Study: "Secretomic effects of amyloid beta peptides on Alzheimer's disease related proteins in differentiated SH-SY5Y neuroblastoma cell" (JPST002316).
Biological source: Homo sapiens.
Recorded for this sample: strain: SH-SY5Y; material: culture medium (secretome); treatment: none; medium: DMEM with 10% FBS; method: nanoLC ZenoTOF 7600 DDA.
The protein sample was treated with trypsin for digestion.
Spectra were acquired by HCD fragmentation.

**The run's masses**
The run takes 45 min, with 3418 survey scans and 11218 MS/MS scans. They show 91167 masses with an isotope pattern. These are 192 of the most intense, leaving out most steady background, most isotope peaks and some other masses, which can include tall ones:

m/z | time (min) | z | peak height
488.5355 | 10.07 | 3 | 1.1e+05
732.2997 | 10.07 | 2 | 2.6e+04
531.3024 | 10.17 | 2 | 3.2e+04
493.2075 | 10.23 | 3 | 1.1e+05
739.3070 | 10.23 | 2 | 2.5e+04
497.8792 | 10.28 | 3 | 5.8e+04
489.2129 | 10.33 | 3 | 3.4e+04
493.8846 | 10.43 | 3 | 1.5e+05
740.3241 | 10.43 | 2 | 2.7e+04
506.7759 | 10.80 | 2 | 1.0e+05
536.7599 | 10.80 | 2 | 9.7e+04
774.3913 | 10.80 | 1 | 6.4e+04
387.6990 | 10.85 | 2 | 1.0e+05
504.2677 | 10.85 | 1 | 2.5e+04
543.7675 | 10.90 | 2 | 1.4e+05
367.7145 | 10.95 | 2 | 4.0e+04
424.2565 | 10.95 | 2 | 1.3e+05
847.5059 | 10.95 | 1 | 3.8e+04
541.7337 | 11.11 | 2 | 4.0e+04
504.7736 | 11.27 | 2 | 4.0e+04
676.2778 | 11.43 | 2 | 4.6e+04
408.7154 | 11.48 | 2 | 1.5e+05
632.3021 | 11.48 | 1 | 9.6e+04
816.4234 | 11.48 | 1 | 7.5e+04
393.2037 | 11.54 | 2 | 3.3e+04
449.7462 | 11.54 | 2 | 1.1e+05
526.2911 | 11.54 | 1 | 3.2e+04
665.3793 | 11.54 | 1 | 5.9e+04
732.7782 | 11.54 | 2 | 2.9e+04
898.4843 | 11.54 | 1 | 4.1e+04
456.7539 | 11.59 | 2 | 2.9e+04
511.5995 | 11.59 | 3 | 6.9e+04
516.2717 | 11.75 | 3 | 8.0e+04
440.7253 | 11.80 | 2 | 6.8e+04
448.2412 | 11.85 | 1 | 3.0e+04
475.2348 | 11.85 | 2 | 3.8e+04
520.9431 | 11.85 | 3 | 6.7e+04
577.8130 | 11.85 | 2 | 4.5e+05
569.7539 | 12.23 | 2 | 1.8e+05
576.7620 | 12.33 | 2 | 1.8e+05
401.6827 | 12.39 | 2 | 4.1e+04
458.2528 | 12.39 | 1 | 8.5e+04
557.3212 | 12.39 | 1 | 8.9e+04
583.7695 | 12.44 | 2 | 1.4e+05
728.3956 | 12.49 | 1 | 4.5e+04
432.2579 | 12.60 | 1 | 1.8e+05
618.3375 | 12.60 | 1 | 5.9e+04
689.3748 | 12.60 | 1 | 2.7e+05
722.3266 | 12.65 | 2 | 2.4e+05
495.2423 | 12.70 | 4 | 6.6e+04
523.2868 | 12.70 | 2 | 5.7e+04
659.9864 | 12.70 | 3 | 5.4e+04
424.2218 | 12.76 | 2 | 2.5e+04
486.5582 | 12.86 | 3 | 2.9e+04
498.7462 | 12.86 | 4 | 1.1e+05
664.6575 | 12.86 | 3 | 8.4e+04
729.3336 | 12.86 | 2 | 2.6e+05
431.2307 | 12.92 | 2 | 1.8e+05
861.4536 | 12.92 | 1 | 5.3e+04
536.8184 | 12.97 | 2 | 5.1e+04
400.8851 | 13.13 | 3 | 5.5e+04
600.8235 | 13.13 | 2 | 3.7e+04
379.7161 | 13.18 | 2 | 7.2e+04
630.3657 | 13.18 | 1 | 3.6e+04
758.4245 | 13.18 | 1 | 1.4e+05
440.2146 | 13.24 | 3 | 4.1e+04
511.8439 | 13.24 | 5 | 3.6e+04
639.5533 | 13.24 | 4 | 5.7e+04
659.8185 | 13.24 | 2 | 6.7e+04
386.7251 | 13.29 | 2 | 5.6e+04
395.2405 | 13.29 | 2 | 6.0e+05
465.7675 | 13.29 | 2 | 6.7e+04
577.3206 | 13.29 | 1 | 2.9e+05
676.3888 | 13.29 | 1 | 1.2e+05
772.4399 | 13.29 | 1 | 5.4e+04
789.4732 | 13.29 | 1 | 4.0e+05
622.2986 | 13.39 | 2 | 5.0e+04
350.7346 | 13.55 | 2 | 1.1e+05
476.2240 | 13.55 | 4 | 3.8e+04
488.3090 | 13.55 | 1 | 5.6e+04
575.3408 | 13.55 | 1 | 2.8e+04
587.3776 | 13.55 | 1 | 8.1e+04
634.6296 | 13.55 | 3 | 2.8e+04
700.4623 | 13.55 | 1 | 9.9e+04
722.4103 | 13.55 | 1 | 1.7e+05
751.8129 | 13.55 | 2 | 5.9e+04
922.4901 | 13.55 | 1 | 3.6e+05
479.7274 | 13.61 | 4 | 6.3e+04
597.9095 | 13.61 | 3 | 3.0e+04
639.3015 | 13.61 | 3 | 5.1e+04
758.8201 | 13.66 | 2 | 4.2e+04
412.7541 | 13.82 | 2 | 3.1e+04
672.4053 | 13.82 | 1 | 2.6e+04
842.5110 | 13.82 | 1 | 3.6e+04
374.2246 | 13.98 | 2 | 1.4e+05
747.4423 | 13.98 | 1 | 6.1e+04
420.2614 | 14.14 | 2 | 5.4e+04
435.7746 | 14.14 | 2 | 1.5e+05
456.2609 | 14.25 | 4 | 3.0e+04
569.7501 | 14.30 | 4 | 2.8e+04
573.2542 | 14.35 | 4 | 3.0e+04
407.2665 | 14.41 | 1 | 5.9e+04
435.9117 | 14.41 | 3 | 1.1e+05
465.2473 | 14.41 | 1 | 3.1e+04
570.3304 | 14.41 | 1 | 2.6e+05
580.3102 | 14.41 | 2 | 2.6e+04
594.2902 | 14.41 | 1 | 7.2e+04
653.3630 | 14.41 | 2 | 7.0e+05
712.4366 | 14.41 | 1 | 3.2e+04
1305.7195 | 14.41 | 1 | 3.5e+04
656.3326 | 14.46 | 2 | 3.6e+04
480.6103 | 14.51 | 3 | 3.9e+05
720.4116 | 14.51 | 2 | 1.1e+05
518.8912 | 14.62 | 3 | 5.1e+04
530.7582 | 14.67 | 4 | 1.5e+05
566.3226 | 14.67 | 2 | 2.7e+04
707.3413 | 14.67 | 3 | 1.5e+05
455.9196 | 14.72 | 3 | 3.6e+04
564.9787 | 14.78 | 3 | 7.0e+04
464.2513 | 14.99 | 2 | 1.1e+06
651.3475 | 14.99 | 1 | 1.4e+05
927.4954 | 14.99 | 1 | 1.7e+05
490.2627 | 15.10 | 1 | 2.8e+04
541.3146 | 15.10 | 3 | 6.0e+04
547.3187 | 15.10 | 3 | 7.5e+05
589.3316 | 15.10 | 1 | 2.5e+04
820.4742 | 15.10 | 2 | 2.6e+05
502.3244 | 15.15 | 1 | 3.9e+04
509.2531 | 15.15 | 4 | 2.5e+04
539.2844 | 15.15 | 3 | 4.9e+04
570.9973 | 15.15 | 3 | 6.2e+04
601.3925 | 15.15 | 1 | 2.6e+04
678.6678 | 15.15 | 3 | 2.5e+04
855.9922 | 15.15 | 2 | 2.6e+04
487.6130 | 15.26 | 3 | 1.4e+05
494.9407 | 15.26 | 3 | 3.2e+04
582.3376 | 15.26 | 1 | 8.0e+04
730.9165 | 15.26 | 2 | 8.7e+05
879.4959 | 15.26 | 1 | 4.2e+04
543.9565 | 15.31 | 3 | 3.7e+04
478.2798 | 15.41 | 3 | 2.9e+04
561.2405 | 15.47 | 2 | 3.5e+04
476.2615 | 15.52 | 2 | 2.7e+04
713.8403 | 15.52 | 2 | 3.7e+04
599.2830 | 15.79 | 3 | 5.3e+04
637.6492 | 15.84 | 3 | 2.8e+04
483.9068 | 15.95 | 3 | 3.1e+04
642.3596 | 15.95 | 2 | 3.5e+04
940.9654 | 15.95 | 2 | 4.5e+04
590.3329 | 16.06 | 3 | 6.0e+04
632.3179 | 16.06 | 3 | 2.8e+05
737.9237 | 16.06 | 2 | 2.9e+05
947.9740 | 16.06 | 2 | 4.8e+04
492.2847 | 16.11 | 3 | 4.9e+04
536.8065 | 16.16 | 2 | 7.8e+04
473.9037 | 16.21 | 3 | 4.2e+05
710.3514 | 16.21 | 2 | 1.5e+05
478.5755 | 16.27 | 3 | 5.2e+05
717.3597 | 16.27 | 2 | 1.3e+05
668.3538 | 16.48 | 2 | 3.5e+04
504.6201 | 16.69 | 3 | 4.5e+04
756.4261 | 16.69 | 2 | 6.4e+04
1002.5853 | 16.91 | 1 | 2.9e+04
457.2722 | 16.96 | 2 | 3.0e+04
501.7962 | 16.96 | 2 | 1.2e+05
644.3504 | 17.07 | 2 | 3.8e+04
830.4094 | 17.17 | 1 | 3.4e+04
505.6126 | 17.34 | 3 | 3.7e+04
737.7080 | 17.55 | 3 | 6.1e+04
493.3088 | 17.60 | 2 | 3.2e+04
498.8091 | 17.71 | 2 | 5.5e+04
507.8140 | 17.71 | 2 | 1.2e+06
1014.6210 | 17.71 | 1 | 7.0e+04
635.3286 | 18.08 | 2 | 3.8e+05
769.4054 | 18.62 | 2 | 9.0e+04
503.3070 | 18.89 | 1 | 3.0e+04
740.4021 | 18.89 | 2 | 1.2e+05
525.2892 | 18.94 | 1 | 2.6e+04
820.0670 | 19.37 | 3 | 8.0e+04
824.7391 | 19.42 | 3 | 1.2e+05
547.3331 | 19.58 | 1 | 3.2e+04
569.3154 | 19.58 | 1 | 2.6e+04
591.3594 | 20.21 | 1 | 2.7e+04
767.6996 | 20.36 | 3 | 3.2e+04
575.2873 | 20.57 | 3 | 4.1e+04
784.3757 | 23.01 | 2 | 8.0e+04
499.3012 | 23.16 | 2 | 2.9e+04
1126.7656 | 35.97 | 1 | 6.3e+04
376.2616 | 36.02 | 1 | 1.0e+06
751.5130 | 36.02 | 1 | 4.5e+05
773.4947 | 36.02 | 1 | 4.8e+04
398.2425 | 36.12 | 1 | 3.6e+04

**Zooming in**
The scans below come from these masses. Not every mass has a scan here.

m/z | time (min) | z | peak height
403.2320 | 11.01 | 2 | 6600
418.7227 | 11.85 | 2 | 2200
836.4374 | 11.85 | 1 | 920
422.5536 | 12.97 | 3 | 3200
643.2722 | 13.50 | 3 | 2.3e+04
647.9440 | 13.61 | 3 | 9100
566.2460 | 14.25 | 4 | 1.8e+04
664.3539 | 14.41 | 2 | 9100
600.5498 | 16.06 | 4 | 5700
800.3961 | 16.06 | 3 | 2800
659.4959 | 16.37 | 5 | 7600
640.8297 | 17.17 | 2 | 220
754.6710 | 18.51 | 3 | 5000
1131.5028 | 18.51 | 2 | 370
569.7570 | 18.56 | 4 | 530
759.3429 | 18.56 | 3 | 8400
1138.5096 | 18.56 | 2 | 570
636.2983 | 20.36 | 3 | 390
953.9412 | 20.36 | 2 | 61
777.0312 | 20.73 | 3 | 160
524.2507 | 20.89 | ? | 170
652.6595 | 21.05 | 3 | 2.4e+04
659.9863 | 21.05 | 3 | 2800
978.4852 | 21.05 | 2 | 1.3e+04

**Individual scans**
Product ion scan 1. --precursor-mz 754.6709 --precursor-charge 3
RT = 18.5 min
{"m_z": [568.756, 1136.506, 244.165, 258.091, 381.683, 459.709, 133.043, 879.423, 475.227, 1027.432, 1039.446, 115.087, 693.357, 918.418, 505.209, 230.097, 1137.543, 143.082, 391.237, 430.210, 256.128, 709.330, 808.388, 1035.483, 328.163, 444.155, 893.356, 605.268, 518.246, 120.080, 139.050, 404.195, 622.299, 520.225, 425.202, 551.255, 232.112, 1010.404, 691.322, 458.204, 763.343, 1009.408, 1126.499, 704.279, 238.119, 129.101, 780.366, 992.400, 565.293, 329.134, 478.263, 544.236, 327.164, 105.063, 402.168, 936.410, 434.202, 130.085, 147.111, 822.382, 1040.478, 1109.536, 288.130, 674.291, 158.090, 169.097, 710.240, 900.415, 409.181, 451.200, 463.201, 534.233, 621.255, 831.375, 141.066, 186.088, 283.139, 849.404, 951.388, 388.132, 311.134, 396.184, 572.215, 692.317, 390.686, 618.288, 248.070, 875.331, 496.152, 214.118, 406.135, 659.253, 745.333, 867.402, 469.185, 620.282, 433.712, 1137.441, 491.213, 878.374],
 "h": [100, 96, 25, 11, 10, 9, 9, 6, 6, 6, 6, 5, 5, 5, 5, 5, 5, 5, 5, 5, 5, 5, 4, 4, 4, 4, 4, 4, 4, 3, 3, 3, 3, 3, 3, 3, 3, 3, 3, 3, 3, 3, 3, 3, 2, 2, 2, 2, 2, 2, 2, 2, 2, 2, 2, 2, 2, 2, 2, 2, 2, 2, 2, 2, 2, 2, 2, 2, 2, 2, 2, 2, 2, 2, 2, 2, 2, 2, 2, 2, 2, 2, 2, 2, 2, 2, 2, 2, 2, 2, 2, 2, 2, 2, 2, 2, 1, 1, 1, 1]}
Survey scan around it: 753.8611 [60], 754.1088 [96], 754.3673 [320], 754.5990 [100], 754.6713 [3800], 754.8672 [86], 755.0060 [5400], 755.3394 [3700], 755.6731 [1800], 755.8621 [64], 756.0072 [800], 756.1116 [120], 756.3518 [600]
Peak annotations:
y1 147.111
y2 244.165
y3 391.237
y4 478.263
y5 565.293
y6 693.357
y7 808.388
y8 879.423
y9 1039.446
y9²⁺ 520.225
y10 1136.506
y10²⁺ 568.756
y11²⁺ 618.288
b2 143.082
b3 214.118
b4 328.163
b5 475.227
b6 622.299
b7 709.330
b8 780.366
b9 867.402
b10 1027.432
b11 1126.499
y1-H2O 129.101
y1-NH3 130.085
y7-NH3²⁺ 396.184
b4-NH3 311.134
b5-NH3 458.204
b6-NH3 605.268
b7-H2O 691.322
b8-NH3 763.343
b9-H2O 849.404
b10-H2O 1009.408
b10-NH3 1010.404
a2 115.087
internal AN-CO 158.090
internal AN 186.088
internal PC[Carbamidomethyl]-CO 230.097
internal SC[Carbamidomethyl] 248.070
internal PC[Carbamidomethyl] 258.091
internal AANF 404.195
internal PC[Carbamidomethyl]AD 444.155
internal PC[Carbamidomethyl]ADQ 572.215
immonium F 120.080
immonium C(cam) 133.043
Peptide call: AAANFFSASC[Carbamidomethyl]VPC[Carbamidomethyl]ADQSSFPK 0.99

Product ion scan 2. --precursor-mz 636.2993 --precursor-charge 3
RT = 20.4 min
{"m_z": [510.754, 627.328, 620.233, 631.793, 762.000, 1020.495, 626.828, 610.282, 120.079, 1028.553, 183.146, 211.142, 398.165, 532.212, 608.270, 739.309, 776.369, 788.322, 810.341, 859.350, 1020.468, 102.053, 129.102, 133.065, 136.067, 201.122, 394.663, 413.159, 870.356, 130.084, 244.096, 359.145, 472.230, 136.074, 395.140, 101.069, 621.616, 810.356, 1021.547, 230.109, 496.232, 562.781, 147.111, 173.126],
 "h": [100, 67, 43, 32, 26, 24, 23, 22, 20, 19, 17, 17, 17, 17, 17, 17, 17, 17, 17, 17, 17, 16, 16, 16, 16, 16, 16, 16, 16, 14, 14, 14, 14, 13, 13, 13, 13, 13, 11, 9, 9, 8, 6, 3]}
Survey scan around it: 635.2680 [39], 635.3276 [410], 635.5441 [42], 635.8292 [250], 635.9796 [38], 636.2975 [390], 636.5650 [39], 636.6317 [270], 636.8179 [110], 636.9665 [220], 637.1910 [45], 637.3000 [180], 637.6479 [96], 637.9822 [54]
Peak annotations:
y3 496.232
y4 610.282
y5 739.309
y6 810.356
y8 1020.495
y8²⁺ 510.754
b2 244.096
b5 620.233
b7 788.322
b8-NH3 870.356
immonium F 120.079
Peptide call: DQDFNPAVPLAENFC[Carbamidomethyl]R[Methyl] 0.85 or something else 0.15

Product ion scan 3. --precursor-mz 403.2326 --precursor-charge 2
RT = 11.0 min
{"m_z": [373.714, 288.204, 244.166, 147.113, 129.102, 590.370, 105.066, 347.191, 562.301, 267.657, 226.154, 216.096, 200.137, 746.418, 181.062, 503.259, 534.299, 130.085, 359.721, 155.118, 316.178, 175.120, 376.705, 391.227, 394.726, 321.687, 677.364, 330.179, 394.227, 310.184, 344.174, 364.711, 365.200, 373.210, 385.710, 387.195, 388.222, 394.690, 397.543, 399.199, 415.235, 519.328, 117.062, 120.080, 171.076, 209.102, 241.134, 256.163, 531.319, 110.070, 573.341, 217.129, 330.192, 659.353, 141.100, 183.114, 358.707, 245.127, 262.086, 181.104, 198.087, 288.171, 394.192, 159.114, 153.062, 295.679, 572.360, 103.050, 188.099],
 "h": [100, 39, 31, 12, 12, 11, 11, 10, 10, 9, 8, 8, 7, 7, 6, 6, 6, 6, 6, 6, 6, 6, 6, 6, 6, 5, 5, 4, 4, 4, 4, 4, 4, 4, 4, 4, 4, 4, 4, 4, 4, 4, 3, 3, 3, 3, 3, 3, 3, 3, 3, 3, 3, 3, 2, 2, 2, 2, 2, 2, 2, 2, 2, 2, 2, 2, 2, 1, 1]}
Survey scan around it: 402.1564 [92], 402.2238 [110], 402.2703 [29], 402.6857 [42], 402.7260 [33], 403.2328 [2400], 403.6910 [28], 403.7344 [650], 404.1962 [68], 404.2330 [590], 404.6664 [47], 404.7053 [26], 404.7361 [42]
Peak annotations: nothing assigned
Peptide call: no reliable match

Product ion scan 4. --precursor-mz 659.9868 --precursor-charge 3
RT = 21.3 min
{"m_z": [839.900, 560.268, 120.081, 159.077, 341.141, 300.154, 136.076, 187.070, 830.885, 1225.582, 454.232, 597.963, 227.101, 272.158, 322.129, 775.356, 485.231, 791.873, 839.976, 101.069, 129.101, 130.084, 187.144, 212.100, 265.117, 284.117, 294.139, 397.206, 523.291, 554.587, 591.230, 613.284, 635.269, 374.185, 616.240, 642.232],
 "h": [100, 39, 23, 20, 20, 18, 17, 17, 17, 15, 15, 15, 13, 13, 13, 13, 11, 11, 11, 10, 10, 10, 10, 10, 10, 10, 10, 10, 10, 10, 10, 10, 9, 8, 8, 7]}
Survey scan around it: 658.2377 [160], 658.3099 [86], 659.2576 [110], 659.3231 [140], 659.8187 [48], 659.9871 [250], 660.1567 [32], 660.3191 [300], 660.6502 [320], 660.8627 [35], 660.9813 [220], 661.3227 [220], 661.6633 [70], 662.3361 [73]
Peak annotations:
y2 284.117
y11 1225.582
y11²⁺ 613.284
y15²⁺ 839.900
y15³⁺ 560.268
y16³⁺ 597.963
b2 187.070
b3 300.154
b4 397.206
y1-H2O 129.101
y1-NH3 130.084
y15-H2O²⁺ 830.885
a2 159.077
a3 272.158
internal PE 227.101
internal PEN 341.141
immonium F 120.081
Peptide call: DAIPENLPPLTADFAEDK, carrying a sodium ion in place of a proton (+21.982 Da) at an undetermined site 0.40 or something else 0.60

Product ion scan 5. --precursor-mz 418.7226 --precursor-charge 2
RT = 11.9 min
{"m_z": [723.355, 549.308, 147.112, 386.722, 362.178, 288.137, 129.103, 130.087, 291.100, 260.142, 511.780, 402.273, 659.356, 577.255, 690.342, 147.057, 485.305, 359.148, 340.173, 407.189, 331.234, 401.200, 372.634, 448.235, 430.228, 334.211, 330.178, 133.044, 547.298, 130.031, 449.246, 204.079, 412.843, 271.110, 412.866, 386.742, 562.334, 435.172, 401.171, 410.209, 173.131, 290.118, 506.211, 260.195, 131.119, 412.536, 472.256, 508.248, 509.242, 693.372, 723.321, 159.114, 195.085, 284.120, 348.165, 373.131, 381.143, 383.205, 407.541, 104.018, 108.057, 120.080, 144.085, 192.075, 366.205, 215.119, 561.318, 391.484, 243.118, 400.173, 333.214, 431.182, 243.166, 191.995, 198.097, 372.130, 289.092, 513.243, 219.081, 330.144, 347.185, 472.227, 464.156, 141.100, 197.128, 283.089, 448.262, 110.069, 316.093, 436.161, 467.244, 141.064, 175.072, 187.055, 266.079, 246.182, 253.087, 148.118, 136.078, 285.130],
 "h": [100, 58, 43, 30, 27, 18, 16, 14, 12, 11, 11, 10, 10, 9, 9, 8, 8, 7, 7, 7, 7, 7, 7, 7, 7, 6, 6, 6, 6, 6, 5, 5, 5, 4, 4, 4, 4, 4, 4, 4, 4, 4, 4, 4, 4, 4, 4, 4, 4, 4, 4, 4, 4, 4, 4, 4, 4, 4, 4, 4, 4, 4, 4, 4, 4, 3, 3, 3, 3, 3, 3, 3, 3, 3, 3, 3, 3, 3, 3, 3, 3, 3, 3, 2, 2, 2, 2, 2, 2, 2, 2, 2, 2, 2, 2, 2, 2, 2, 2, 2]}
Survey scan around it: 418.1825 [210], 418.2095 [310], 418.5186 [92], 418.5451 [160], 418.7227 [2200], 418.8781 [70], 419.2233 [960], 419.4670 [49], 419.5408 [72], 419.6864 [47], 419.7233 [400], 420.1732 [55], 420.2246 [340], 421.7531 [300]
Peak annotations:
y1 147.112
y2 260.195
y3 331.234
y4 402.273
y5 549.308
y6 723.355
y6²⁺ 362.178
b2 288.137
b3 435.172
b4 506.211
b5 577.255
b6 690.342
y1-H2O 129.103
y1-NH3 130.087
y2-NH3 243.166
y5-CH4SO 485.305
y6-CH4SO 659.356
a2 260.142
prec-CH4SO²⁺ 386.722
prec-NH3²⁺ 410.209
internal M[Oxidation]A 219.081
internal M[Oxidation]AA 290.118
Peptide call: LC[Propionamide]M[Oxidation]AALK 0.90

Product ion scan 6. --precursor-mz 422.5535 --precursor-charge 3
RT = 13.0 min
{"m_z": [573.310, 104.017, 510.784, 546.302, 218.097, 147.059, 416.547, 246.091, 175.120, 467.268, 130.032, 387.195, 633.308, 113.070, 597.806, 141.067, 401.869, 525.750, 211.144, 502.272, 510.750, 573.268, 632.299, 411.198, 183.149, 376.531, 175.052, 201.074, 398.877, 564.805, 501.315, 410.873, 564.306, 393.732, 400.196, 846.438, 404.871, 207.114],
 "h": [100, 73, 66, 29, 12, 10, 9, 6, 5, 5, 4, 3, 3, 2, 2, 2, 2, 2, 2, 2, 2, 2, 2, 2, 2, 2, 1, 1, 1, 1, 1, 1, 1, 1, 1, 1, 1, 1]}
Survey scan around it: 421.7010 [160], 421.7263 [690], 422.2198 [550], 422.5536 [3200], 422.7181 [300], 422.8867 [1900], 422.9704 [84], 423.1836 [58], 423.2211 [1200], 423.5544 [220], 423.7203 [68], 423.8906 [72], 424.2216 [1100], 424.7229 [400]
Peak annotations:
y1 175.120
y4 501.315
y6²⁺ 393.732
y7²⁺ 467.268
y8²⁺ 510.784
y9²⁺ 546.302
b2 246.091
y8-NH3²⁺ 502.272
a1 147.059
a2 218.097
prec-H2O³⁺ 416.547
internal REN 400.196
Peptide call: C[Propionamide]ASFRENVLR 0.90

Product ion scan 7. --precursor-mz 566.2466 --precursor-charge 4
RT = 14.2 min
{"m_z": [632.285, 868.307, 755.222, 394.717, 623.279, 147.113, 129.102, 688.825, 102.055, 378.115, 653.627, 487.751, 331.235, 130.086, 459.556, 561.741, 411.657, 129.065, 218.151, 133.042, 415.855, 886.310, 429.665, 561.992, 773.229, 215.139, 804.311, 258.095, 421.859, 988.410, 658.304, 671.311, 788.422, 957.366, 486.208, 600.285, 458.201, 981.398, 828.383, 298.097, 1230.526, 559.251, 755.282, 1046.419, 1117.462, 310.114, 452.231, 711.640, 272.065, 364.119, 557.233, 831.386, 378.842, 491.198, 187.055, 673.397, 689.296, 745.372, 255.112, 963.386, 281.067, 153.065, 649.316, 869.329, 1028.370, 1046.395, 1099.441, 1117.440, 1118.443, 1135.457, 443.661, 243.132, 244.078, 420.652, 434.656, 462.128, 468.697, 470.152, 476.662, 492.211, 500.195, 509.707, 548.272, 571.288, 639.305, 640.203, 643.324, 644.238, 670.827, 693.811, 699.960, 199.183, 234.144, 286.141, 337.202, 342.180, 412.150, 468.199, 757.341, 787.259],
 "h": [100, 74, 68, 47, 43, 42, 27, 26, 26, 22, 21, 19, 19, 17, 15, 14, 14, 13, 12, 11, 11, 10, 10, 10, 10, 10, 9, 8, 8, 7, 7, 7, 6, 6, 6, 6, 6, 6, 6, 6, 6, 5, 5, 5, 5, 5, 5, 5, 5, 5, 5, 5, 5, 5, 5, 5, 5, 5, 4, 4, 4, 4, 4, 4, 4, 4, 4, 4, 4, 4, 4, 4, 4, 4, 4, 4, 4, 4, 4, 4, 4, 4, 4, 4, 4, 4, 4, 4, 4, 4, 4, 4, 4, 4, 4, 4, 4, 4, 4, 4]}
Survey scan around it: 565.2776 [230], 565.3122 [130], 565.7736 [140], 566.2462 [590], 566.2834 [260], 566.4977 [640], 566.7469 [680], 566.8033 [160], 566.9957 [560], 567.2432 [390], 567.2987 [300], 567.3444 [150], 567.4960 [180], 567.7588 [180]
Peak annotations:
y1 147.113
y2 218.151
y3 331.235
y6 673.397
y6²⁺ 337.202
y7 788.422
y7²⁺ 394.717
y8²⁺ 452.231
y9²⁺ 487.751
y10³⁺ 378.842
y11²⁺ 632.285
y11³⁺ 421.859
y12²⁺ 688.825
y12³⁺ 459.556
y13²⁺ 745.372
y15²⁺ 831.386
y16³⁺ 600.285
y17³⁺ 653.627
b6 773.229
b7 886.310
b7²⁺ 443.661
b8²⁺ 500.195
y1-H2O 129.102
y1-NH3 130.086
y10-NH3²⁺ 559.251
y11-H2O²⁺ 623.279
b5-H2O 640.203
b6-H2O 755.222
b6-H2O²⁺ 378.115
b7-H2O 868.307
b7-H2O²⁺ 434.656
b8-H2O 981.398
b8-H2O²⁺ 491.198
b16-H2O²⁺ 957.366
prec-H2O⁴⁺ 561.741
prec-NH3⁴⁺ 561.992
internal LE-CO 215.139
internal LE 243.132
internal GDL 286.141
internal C[Carbamidomethyl]H 298.097
internal HGD 310.114
internal ADDR 458.201
internal C[Carbamidomethyl]ADD 462.128
immonium E 102.055
immonium C(cam) 133.042
Peptide call: E[Methyl]C[Carbamidomethyl]C[Carbamidomethyl]HGDLLEC[Carbamidomethyl]ADDRADLAK 0.65 or EC[Carbamidomethyl]C[Carbamidomethyl]HGD[Methyl]LLEC[Carbamidomethyl]ADDRADLAK 0.20 or something else 0.15
Too few site-determining ions to place the modification firmly.

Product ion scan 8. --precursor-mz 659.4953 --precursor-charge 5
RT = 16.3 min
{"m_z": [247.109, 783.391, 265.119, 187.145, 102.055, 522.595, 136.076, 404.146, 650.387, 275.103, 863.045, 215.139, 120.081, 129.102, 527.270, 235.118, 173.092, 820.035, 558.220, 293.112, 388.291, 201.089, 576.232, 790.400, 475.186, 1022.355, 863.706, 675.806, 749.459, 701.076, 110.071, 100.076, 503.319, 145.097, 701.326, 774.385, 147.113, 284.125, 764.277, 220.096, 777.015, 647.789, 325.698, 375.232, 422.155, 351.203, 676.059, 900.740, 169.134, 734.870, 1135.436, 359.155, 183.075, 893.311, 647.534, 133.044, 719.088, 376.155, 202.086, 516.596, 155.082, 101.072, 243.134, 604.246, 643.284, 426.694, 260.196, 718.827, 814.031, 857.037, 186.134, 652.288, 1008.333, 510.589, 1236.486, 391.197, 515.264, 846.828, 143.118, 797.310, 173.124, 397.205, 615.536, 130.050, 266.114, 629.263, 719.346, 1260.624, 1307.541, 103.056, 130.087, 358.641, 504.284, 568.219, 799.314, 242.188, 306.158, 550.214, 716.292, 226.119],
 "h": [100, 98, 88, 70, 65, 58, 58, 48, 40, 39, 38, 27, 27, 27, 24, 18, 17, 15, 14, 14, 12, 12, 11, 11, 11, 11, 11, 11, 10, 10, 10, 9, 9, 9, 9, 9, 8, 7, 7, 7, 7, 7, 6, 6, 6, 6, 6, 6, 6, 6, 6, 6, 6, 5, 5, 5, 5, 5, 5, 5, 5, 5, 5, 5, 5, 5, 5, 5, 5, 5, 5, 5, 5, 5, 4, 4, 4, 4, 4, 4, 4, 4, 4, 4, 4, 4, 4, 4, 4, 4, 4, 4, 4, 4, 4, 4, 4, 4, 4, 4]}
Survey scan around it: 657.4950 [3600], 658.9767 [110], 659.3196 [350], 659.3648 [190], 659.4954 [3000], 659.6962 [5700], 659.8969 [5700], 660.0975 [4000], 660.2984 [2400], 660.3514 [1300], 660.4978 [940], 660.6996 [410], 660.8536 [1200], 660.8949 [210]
Peak annotations:
y1 147.113
y2 260.196
y3 388.291
y4 503.319
y5 650.387
y5²⁺ 325.698
y6 749.459
y6²⁺ 375.232
y10 1260.624
y12²⁺ 734.870
y13²⁺ 783.391
y13³⁺ 522.595
y19³⁺ 777.015
y20³⁺ 820.035
y21³⁺ 863.045
y22³⁺ 900.740
b2 293.112
b3 422.155
y1-H2O 129.102
y1-NH3 130.087
y2-H2O 242.188
y3-NH3²⁺ 186.134
y13-H2O²⁺ 774.385
b2-H2O 275.103
b3-H2O 404.146
b4-H2O 475.186
b5-H2O 576.232
a1 102.055
a2 265.119
internal AT-CO 145.097
internal AT-H2O 155.082
internal AT 173.092
internal EA-H2O 183.075
internal TL-CO 187.145
internal EA 201.089
internal TL 215.139
internal PH 235.118
internal LE 243.134
internal PHA 306.158
internal FDK 391.197
internal FDKL 504.284
immonium H 110.071
immonium F 120.081
immonium C(cam) 133.044
immonium Y 136.076
a1 13C 103.056
Peptide call: EYEATLEEC[Carbamidomethyl]C[Carbamidomethyl]AKD[Methyl]DPHAC[Carbamidomethyl]YSTVFDKLK 0.20 or EYEATLEEC[Carbamidomethyl]C[Carbamidomethyl]AKDD[Methyl]PHAC[Carbamidomethyl]YSTVFDKLK 0.20 or EYEATLE[Methyl]EC[Carbamidomethyl]C[Carbamidomethyl]AKDDPHAC[Carbamidomethyl]YSTVFDKLK 0.20 or EYEATLEE[Methyl]C[Carbamidomethyl]C[Carbamidomethyl]AKDDPHAC[Carbamidomethyl]YSTVFDKLK 0.20 or something else 0.20
Too few site-determining ions to place the modification firmly.

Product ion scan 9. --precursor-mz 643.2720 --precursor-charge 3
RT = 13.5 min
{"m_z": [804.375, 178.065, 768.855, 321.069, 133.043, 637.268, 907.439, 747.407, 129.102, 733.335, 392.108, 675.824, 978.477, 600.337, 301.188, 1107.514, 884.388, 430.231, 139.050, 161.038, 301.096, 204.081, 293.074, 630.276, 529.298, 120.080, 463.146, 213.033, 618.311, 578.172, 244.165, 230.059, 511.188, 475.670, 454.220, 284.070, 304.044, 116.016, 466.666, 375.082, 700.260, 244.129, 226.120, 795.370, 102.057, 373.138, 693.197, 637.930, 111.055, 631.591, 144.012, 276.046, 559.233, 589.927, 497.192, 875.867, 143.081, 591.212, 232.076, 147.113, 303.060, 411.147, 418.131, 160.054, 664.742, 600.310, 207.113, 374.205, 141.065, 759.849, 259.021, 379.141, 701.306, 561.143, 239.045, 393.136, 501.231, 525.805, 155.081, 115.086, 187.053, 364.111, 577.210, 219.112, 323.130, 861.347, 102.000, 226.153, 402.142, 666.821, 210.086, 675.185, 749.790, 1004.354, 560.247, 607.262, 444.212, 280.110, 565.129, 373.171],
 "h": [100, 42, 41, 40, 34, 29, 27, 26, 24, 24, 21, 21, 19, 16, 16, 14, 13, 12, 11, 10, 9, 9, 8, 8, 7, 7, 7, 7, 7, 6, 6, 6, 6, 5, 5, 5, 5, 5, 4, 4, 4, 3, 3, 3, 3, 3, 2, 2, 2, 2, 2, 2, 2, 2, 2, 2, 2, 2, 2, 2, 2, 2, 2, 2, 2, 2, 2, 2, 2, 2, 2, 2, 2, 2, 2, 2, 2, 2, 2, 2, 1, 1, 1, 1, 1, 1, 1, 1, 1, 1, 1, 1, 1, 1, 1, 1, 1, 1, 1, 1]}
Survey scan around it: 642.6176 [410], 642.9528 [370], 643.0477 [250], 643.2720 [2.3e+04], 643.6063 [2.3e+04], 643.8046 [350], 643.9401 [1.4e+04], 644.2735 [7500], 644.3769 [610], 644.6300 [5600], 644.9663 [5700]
Peak annotations:
y1 147.113
y2 244.165
y3 301.188
y4 430.231
y5 529.298
y6 600.337
y7 747.407
y7²⁺ 374.205
y8 907.439
y8²⁺ 454.220
y9 978.477
y10 1107.514
y11²⁺ 618.311
y12²⁺ 675.824
y13²⁺ 733.335
y14²⁺ 768.855
y15²⁺ 804.375
y16²⁺ 884.388
y16³⁺ 589.927
b2 321.069
b3 392.108
b4 463.146
b5 578.172
b6 693.197
b7²⁺ 411.147
b8²⁺ 475.670
b9²⁺ 511.188
b10²⁺ 591.212
b11²⁺ 664.742
b12²⁺ 700.260
b13²⁺ 749.790
y1-H2O 129.102
y2-H2O 226.153
y12-H2O²⁺ 666.821
y14-H2O²⁺ 759.849
y15-H2O²⁺ 795.370
y16-NH3²⁺ 875.867
b2-H2O 303.060
b6-H2O 675.185
b7-H2O²⁺ 402.142
b8-H2O²⁺ 466.666
b9-NH3 1004.354
a1 133.043
a2 293.074
a3 364.111
prec-H2O³⁺ 637.268
internal AA-CO 115.086
internal AA 143.081
internal GP 155.081
internal C[Carbamidomethyl]A-CO 204.081
internal FA 219.112
internal C[Carbamidomethyl]A 232.076
internal DK 244.129
internal AADD 373.138
internal DKE 373.171
internal AC[Carbamidomethyl]F 379.141
internal DKEA 444.212
immonium E 102.057
immonium F 120.080
Peptide call: C[Carbamidomethyl]C[Carbamidomethyl]AADDKEAC[Carbamidomethyl]FAVEGPK 0.99

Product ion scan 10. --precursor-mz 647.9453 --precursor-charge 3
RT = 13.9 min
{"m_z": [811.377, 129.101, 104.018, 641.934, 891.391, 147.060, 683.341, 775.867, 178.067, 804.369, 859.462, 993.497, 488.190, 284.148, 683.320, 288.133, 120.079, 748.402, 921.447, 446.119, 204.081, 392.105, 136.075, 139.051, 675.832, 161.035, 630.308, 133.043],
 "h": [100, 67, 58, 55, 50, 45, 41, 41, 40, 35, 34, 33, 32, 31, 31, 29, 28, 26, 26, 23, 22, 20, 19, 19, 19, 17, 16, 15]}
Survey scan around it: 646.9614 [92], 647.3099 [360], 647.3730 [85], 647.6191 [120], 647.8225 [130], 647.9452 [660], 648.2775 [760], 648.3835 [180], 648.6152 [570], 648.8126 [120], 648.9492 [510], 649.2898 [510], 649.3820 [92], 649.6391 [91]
Peak annotations:
y8 921.447
y14²⁺ 775.867
y15²⁺ 811.377
y16²⁺ 891.391
b3 392.105
y1-H2O 129.101
a1 133.043
prec-H2O³⁺ 641.934
immonium F 120.079
Peptide call: C[Carbamidomethyl]C[Carbamidomethyl]AADDKEAC[Carbamidomethyl]FAVE[Methyl]GPK 0.30 or something else 0.70

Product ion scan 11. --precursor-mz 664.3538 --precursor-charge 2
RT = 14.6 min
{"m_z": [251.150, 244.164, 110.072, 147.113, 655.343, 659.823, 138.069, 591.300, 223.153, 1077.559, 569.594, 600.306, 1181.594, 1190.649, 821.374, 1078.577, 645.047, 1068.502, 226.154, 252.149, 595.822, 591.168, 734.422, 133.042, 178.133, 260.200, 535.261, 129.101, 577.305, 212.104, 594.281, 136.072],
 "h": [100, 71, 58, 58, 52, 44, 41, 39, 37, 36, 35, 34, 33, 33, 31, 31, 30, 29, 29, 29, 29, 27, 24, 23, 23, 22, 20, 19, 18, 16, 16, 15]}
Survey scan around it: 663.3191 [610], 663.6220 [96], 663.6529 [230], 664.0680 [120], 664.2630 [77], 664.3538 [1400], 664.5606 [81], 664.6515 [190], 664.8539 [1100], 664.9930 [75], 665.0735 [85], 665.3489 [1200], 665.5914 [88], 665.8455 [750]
Peak annotations: nothing assigned
Peptide call: unassigned

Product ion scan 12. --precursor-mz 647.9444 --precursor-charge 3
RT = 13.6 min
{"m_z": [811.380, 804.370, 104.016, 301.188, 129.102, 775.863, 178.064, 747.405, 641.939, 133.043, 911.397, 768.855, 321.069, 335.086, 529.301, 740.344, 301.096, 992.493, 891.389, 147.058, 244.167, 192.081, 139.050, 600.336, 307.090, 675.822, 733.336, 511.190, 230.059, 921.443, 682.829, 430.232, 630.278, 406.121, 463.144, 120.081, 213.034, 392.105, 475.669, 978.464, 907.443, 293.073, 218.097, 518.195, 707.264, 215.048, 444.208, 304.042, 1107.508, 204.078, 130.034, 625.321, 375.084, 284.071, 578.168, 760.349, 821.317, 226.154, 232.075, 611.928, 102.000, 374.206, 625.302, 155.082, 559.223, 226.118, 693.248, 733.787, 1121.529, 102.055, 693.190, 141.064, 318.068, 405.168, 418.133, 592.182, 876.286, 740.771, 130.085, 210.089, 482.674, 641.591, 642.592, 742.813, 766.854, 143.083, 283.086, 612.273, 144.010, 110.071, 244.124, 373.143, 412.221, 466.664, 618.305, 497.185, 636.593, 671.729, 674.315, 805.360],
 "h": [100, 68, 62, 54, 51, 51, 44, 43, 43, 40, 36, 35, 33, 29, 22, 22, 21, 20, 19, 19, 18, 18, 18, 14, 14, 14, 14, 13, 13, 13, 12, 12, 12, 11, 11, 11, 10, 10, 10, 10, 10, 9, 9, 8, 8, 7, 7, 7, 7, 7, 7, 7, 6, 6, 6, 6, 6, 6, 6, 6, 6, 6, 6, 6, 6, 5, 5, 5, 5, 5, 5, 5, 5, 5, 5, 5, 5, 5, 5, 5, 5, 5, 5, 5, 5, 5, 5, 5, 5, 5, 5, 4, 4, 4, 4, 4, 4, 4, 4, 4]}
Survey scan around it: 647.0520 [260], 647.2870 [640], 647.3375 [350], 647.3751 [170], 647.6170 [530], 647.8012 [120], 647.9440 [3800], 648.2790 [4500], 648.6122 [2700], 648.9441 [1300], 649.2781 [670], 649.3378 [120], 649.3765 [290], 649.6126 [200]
Peak annotations:
y2 244.167
y3 301.188
y4 430.232
y5 529.301
y6 600.336
y7 747.405
y7²⁺ 374.206
y8 907.443
y9 978.464
y10 1121.529
y11²⁺ 625.321
y12²⁺ 682.829
y13²⁺ 740.344
y14²⁺ 775.863
y15²⁺ 811.380
y16²⁺ 891.389
b2 321.069
b3 392.105
b4 463.144
b5 578.168
b6 693.190
b8²⁺ 482.674
b9²⁺ 518.195
b12²⁺ 707.264
b14²⁺ 821.317
y1-H2O 129.102
y1-NH3 130.085
y2-H2O 226.154
y4-H2O 412.221
y12-NH3²⁺ 674.315
y14-H2O²⁺ 766.854
a1 133.043
a2 293.073
prec-H2O³⁺ 641.939
internal AA 143.083
internal GP 155.082
internal C[Carbamidomethyl]A 232.075
immonium E 102.055
immonium F 120.081
Peptide call: C[Carbamidomethyl]C[Carbamidomethyl]AADDKE[Methyl]AC[Carbamidomethyl]FAVEGPK 0.45 or C[Carbamidomethyl]C[Carbamidomethyl]AADD[Methyl]KEAC[Carbamidomethyl]FAVEGPK 0.15 or C[Carbamidomethyl]C[Carbamidomethyl]AADDK[Methyl]EAC[Carbamidomethyl]FAVEGPK 0.10 or C[Carbamidomethyl]C[Carbamidomethyl]AAD[Methyl]DKEAC[Carbamidomethyl]FAVEGPK 0.10 or something else 0.20
Too few site-determining ions to place the modification firmly.

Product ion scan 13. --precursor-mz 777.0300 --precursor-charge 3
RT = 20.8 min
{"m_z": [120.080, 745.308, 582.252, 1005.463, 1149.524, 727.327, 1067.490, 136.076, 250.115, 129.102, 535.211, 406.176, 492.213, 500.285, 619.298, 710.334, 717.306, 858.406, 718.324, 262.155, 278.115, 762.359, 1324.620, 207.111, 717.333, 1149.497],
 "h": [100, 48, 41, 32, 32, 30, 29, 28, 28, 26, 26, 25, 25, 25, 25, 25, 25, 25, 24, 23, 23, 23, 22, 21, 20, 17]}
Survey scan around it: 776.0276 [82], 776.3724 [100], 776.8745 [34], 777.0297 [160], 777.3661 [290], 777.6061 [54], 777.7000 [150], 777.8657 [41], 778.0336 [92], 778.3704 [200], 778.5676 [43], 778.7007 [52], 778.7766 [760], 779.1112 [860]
Peak annotations:
y4 582.252
y5 745.308
y6 858.406
y7 1005.463
y9 1149.524
b2 278.115
b3 406.176
b4 535.211
b9 1067.490
b11²⁺ 619.298
b12 1324.620
b6-NH3 717.333
b13-H2O²⁺ 727.327
a2 250.115
internal YQEA 492.213
immonium F 120.080
immonium Y 136.076
Peptide call: NYQEAKDAFLGSFLYEYS[Formyl]R 0.80 or something else 0.20

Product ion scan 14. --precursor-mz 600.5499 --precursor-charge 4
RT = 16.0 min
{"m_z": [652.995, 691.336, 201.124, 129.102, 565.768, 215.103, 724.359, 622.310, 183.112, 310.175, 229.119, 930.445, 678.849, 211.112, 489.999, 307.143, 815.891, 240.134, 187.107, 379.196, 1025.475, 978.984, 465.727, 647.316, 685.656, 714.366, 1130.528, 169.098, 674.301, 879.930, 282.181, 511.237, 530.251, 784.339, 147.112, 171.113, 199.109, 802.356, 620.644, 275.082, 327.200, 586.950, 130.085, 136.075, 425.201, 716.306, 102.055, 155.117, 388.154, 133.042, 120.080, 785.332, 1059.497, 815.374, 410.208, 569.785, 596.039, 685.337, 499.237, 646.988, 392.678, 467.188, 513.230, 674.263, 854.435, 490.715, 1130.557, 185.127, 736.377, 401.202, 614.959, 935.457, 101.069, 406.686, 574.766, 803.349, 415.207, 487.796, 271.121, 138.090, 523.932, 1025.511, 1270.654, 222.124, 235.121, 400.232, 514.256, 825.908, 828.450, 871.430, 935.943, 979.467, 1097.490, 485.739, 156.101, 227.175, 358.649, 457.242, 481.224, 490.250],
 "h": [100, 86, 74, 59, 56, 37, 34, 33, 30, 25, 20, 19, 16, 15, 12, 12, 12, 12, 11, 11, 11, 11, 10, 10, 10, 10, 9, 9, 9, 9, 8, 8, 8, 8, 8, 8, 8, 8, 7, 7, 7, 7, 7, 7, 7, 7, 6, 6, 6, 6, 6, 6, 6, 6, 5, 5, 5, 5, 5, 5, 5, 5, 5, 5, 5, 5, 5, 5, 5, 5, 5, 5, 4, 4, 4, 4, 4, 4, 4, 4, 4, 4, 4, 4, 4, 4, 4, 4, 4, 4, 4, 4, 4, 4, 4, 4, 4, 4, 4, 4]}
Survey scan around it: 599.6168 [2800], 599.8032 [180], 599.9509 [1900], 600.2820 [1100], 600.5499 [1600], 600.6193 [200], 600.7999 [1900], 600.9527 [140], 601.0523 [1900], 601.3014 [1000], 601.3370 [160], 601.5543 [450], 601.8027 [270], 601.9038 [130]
Peak annotations:
y1 147.112
y2 307.143
y4 511.237
y5 674.301
y6 802.356
y7 930.445
y7²⁺ 465.727
y8 1059.497
y8²⁺ 530.251
y9 1130.528
y9²⁺ 565.768
y10²⁺ 622.310
y10³⁺ 415.207
y11²⁺ 678.849
y13²⁺ 815.891
y14²⁺ 879.930
y14³⁺ 586.950
y15³⁺ 620.644
y16²⁺ 978.984
y16³⁺ 652.995
y17³⁺ 691.336
y18³⁺ 724.359
b2 229.119
y1-H2O 129.102
y1-NH3 130.085
y6-NH3 785.332
y14-NH3²⁺ 871.430
b2-H2O 211.112
b3-H2O 310.175
b4-H2O 425.201
b9-H2O 1025.475
b9-H2O²⁺ 513.230
b10-H2O²⁺ 569.785
b15-H2O²⁺ 854.435
a1 102.055
a2 201.124
prec-H2O⁴⁺ 596.039
internal PT-CO 171.113
internal LA 185.127
internal VD-CO 187.107
internal PT 199.109
internal VD 215.103
internal LL 227.175
internal C[Carbamidomethyl]N 275.082
internal PTK 327.200
internal AEKQ 457.242
immonium F 120.080
immonium C(cam) 133.042
immonium Y 136.075
Peptide call: EVVDPTKC[Carbamidomethyl]NLLAEKQYGFC[Carbamidomethyl]K 0.99

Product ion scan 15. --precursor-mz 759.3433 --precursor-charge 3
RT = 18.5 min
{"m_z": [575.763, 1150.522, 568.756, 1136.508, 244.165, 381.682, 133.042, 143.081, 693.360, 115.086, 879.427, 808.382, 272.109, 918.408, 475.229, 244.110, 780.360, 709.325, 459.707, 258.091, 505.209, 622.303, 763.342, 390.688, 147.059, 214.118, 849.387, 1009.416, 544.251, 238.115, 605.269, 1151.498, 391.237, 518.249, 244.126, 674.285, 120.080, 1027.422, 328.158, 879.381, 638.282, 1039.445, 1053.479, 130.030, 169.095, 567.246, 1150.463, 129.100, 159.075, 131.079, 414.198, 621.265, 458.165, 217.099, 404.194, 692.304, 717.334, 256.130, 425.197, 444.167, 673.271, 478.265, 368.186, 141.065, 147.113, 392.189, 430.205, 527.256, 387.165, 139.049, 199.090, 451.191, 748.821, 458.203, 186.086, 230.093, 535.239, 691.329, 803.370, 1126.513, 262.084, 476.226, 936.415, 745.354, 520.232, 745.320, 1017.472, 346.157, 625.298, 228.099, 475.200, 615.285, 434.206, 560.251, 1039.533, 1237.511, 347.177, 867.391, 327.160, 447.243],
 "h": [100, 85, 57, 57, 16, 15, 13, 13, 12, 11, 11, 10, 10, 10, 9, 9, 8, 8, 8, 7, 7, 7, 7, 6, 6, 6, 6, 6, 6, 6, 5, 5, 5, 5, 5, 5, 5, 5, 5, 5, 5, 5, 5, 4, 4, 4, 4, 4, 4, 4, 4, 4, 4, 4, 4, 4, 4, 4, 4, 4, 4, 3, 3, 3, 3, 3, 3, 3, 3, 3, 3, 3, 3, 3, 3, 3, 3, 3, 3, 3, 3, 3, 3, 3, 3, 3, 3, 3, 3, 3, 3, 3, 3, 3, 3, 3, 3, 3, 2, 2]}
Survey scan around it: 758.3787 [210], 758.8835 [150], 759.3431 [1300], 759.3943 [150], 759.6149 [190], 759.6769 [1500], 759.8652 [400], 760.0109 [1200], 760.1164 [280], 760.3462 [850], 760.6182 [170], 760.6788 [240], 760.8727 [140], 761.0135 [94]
Relative to scan 1, the neutral mass is about 14.02 Da heavier. Recurring here: scan 1's b11, y1, y2, y3, y4, y6, y7 and y8. Shifted by that mass, divided by the ion's charge: scan 1's y9 to 1053.479, y10 to 1150.522, y10²⁺ to 575.763, y11²⁺ to 625.298.
Peak annotations:
y1 147.113
y2 244.165
y3 391.237
y4 478.265
y6 693.360
y6²⁺ 347.177
y7 808.382
y8 879.427
y9 1053.479
y10 1150.522
y10²⁺ 575.763
y11²⁺ 625.298
y13²⁺ 748.821
b2 143.081
b3 214.118
b4 328.158
b5 475.229
b6 622.303
b7 709.325
b8 780.360
b9 867.391
b10 1027.422
b11 1126.513
y10-NH3²⁺ 567.246
b5-NH3 458.203
b6-NH3 605.269
b7-H2O 691.329
b7-NH3 692.304
b8-NH3 763.342
b9-H2O 849.387
b10-H2O 1009.416
a2 115.086
internal SA-H2O 141.065
internal SA 159.075
internal AN 186.086
internal AANF 404.194
immonium F 120.080
immonium C(cam) 133.042
Peptide call: AAANFFSASC[Carbamidomethyl]VPC[Propionamide]ADQSSFPK 0.90

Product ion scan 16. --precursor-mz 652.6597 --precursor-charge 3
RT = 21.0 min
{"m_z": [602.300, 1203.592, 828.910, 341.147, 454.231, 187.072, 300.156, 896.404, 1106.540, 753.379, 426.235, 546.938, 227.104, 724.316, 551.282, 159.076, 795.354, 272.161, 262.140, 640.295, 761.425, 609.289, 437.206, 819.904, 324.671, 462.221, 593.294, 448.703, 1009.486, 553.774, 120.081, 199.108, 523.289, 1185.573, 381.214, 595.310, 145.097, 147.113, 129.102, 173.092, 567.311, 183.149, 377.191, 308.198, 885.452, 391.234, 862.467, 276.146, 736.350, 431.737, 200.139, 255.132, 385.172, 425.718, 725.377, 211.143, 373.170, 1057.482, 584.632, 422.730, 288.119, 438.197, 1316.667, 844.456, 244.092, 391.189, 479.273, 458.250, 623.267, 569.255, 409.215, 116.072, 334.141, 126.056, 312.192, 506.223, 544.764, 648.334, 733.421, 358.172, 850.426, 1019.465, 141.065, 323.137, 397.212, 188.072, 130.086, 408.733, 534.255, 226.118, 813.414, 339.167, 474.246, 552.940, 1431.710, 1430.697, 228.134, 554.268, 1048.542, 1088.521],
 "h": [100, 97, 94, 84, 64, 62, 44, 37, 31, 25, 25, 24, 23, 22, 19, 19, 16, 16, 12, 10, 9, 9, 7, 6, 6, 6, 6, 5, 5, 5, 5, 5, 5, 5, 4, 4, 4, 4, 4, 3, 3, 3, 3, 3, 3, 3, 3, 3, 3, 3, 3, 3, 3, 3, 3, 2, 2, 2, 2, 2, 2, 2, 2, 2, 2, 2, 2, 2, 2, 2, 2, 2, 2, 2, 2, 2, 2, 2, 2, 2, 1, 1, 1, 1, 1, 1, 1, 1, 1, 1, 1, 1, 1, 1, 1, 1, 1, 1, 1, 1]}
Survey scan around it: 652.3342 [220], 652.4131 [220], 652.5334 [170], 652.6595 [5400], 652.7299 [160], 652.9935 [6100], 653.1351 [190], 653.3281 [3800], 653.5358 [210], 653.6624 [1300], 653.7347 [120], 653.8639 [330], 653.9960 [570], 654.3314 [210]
Peak annotations:
y1 147.113
y2 262.140
y4 462.221
y5 609.289
y6 724.316
y7 795.354
y8 896.404
y8²⁺ 448.703
y9 1009.486
y10 1106.540
y10²⁺ 553.774
y11 1203.592
y11²⁺ 602.300
y12 1316.667
y15²⁺ 828.910
y15³⁺ 552.940
y16²⁺ 885.452
b2 187.072
b3 300.156
b4 397.212
b6 640.295
b7 753.379
b8 850.426
y1-H2O 129.102
y1-NH3 130.086
y3-H2O 373.170
y10-H2O 1088.521
y10-H2O²⁺ 544.764
y11-H2O 1185.573
y11-H2O²⁺ 593.294
y15-H2O²⁺ 819.904
b6-NH3 623.267
b7-NH3 736.350
a2 159.076
a3 272.161
internal TA-CO 145.097
internal TA 173.092
internal IP-CO 183.149
internal PE-CO 199.108
internal NL-CO 200.139
internal IP 211.143
internal PE 227.104
internal NL 228.134
internal EN 244.092
internal TAD 288.119
internal LPP 308.198
internal PLT 312.192
internal PEN-H2O 323.137
internal ADF 334.141
internal PEN 341.147
internal IPEN 454.231
internal PENLP 551.282
internal PPLTAD 595.310
internal PENLPP 648.334
immonium F 120.081
Peptide call: DAIPENLPPLTADFAEDK 0.99

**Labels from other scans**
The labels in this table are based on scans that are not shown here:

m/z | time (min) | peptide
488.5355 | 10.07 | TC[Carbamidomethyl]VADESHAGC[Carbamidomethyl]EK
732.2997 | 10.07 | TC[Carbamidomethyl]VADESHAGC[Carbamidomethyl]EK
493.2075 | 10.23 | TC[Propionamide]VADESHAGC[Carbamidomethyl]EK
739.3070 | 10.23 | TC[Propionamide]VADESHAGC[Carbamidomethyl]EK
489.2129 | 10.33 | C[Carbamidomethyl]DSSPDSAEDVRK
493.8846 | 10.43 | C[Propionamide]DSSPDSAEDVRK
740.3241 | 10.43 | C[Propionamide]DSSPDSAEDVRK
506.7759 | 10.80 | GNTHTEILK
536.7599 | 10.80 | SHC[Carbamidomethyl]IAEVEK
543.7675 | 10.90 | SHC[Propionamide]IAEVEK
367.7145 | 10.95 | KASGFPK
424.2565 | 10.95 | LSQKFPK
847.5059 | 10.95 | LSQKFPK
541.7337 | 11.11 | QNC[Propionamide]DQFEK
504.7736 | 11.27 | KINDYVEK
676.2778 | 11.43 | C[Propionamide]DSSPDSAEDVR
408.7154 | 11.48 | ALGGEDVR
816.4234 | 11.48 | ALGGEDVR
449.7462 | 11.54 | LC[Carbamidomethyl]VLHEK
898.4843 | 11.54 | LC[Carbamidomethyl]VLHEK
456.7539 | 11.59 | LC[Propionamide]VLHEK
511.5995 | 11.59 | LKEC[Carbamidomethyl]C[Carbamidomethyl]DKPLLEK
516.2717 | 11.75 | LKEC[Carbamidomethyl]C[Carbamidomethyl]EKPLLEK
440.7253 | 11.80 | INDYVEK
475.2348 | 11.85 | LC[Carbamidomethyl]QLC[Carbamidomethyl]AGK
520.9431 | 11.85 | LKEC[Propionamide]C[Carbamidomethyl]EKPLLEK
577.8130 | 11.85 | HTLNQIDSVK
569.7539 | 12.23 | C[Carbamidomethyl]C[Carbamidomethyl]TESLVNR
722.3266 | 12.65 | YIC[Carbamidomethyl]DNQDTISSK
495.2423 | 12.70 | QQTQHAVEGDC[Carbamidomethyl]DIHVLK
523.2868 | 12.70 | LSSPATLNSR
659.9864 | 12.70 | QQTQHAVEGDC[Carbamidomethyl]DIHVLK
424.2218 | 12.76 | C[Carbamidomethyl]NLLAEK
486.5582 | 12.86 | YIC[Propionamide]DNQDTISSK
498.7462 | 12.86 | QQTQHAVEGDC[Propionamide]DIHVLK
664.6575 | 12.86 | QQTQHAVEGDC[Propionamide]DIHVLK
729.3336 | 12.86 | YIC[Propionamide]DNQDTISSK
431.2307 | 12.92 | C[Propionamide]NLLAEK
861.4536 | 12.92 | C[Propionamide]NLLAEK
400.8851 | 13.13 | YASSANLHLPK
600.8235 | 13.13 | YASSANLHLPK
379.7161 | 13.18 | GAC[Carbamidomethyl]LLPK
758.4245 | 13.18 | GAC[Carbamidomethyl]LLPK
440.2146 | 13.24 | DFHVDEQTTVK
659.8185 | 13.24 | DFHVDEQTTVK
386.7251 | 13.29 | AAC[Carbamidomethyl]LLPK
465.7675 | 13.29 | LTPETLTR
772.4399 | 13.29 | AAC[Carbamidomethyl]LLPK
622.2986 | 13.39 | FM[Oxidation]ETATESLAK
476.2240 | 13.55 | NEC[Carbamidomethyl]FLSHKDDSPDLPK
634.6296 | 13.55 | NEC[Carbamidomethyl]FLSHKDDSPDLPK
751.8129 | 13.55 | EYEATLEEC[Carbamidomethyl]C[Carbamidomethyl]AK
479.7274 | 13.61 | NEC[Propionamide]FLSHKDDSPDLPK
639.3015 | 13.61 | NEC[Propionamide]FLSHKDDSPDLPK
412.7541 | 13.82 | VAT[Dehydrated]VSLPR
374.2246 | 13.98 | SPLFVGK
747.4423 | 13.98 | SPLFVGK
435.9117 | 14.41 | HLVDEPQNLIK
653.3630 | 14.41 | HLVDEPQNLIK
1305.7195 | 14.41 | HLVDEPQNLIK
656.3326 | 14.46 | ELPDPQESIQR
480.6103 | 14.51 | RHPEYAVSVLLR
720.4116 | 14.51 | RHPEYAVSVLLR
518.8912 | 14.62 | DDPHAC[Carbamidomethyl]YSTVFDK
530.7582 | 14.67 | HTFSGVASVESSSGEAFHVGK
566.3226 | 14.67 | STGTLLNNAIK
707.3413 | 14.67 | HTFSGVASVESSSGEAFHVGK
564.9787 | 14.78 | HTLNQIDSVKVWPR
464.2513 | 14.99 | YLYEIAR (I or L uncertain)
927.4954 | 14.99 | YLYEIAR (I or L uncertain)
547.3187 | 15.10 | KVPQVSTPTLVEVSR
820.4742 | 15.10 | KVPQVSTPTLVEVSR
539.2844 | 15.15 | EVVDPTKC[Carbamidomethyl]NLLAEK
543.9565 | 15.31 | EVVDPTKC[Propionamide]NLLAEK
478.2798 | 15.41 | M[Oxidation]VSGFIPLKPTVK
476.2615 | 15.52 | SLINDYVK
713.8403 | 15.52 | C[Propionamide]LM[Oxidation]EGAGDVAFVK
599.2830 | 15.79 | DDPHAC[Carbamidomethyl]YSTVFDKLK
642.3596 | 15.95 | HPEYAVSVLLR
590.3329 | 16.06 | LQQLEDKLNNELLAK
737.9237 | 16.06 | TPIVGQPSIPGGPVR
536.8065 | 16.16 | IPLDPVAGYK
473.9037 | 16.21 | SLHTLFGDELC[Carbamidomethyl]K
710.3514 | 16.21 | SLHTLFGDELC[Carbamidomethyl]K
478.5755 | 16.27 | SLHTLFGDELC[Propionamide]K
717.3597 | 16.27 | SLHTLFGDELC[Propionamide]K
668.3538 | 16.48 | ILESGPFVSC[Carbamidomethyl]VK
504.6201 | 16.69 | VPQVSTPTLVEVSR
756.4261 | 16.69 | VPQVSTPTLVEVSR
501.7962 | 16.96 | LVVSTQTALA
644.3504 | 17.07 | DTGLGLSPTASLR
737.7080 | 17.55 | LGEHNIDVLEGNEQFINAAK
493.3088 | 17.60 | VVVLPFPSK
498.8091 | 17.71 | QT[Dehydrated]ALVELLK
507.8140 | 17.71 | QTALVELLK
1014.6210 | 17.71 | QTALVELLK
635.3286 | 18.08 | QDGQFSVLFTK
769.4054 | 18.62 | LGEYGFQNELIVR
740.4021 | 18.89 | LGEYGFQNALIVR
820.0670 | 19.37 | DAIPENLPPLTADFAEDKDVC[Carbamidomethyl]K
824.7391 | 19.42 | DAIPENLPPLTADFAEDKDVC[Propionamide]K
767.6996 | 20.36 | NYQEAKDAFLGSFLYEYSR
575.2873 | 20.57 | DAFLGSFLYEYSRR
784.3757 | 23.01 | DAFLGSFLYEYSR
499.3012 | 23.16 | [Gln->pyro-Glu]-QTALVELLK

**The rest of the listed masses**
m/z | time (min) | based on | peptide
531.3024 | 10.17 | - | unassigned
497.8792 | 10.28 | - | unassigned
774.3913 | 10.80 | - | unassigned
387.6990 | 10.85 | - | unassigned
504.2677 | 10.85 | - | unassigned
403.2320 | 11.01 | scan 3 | unassigned
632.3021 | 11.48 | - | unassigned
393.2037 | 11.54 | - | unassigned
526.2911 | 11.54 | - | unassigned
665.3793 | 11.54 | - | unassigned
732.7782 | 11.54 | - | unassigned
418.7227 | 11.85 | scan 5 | LC[Propionamide]M[Oxidation]AALK
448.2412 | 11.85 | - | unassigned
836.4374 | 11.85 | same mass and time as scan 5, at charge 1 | LC[Propionamide]M[Oxidation]AALK
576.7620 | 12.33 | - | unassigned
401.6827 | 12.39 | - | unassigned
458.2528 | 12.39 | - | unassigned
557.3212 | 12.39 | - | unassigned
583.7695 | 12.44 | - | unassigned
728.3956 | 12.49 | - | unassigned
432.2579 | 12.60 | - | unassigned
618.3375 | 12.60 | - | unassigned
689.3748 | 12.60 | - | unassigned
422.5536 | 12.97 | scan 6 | C[Propionamide]ASFRENVLR
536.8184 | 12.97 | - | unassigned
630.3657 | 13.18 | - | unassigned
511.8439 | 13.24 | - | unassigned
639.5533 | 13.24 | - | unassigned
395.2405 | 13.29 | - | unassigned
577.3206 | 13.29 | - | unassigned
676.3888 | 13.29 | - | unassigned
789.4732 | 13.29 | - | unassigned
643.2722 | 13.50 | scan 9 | C[Carbamidomethyl]C[Carbamidomethyl]AADDKEAC[Carbamidomethyl]FAVEGPK
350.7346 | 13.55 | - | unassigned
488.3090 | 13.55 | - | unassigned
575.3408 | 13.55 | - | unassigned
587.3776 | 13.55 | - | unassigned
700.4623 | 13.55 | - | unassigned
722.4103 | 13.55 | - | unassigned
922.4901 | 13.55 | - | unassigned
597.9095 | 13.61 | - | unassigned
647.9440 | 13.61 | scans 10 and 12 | C[Carbamidomethyl]C[Carbamidomethyl]AADDKE[Methyl]AC[Carbamidomethyl]FAVEGPK (site uncertain)
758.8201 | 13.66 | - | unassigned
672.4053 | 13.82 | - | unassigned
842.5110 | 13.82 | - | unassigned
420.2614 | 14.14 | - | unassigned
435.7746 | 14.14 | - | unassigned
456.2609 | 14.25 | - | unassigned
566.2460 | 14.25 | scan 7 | E[Methyl]C[Carbamidomethyl]C[Carbamidomethyl]HGDLLEC[Carbamidomethyl]ADDRADLAK (site uncertain)
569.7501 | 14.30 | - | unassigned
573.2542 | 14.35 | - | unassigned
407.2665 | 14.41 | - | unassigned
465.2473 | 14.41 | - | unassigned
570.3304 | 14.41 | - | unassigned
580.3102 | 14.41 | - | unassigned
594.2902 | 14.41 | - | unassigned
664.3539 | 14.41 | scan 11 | unassigned
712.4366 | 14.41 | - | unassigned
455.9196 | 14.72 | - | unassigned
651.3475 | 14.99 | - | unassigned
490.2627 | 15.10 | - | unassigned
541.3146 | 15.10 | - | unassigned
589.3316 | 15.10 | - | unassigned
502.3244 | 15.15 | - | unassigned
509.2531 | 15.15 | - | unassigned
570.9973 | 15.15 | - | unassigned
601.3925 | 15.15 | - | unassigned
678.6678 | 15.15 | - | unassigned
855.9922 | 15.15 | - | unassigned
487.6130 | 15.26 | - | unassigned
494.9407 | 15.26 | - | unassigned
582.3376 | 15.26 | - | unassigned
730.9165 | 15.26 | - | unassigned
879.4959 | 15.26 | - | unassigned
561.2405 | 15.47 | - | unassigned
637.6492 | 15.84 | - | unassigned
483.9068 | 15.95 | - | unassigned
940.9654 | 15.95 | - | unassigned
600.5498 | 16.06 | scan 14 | EVVDPTKC[Carbamidomethyl]NLLAEKQYGFC[Carbamidomethyl]K
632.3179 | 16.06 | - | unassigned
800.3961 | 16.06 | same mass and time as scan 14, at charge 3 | EVVDPTKC[Carbamidomethyl]NLLAEKQYGFC[Carbamidomethyl]K
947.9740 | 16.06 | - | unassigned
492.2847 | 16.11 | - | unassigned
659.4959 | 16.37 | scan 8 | EYEATLEEC[Carbamidomethyl]C[Carbamidomethyl]AKD[Methyl]DPHAC[Carbamidomethyl]YSTVFDKLK (only a guess)
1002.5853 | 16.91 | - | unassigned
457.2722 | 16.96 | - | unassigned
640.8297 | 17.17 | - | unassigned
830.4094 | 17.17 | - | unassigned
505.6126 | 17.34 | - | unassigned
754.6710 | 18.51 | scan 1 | AAANFFSASC[Carbamidomethyl]VPC[Carbamidomethyl]ADQSSFPK
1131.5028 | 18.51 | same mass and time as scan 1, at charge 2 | AAANFFSASC[Carbamidomethyl]VPC[Carbamidomethyl]ADQSSFPK
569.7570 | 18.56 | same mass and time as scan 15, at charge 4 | AAANFFSASC[Carbamidomethyl]VPC[Propionamide]ADQSSFPK
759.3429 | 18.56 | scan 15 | AAANFFSASC[Carbamidomethyl]VPC[Propionamide]ADQSSFPK
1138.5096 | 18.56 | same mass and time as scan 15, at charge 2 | AAANFFSASC[Carbamidomethyl]VPC[Propionamide]ADQSSFPK
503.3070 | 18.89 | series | probably an ethoxylated polymer, in a series with steps of C2H4O
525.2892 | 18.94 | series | probably an ethoxylated polymer, in a series with steps of C2H4O
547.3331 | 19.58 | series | probably an ethoxylated polymer, in a series with steps of C2H4O
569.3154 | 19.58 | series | probably an ethoxylated polymer, in a series with steps of C2H4O
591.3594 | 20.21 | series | probably an ethoxylated polymer, in a series with steps of C2H4O
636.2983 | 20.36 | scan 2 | DQDFNPAVPLAENFC[Carbamidomethyl]R[Methyl]
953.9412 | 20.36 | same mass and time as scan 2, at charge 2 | DQDFNPAVPLAENFC[Carbamidomethyl]R[Methyl]
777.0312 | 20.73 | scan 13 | NYQEAKDAFLGSFLYEYS[Formyl]R (uncertain)
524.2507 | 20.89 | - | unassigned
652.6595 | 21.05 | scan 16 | DAIPENLPPLTADFAEDK
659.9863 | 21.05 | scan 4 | DAIPENLPPLTADFAEDK with a sodium ion in place of a proton (+21.982 Da); the site is not settled (only a guess)
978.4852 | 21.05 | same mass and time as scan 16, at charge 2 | DAIPENLPPLTADFAEDK
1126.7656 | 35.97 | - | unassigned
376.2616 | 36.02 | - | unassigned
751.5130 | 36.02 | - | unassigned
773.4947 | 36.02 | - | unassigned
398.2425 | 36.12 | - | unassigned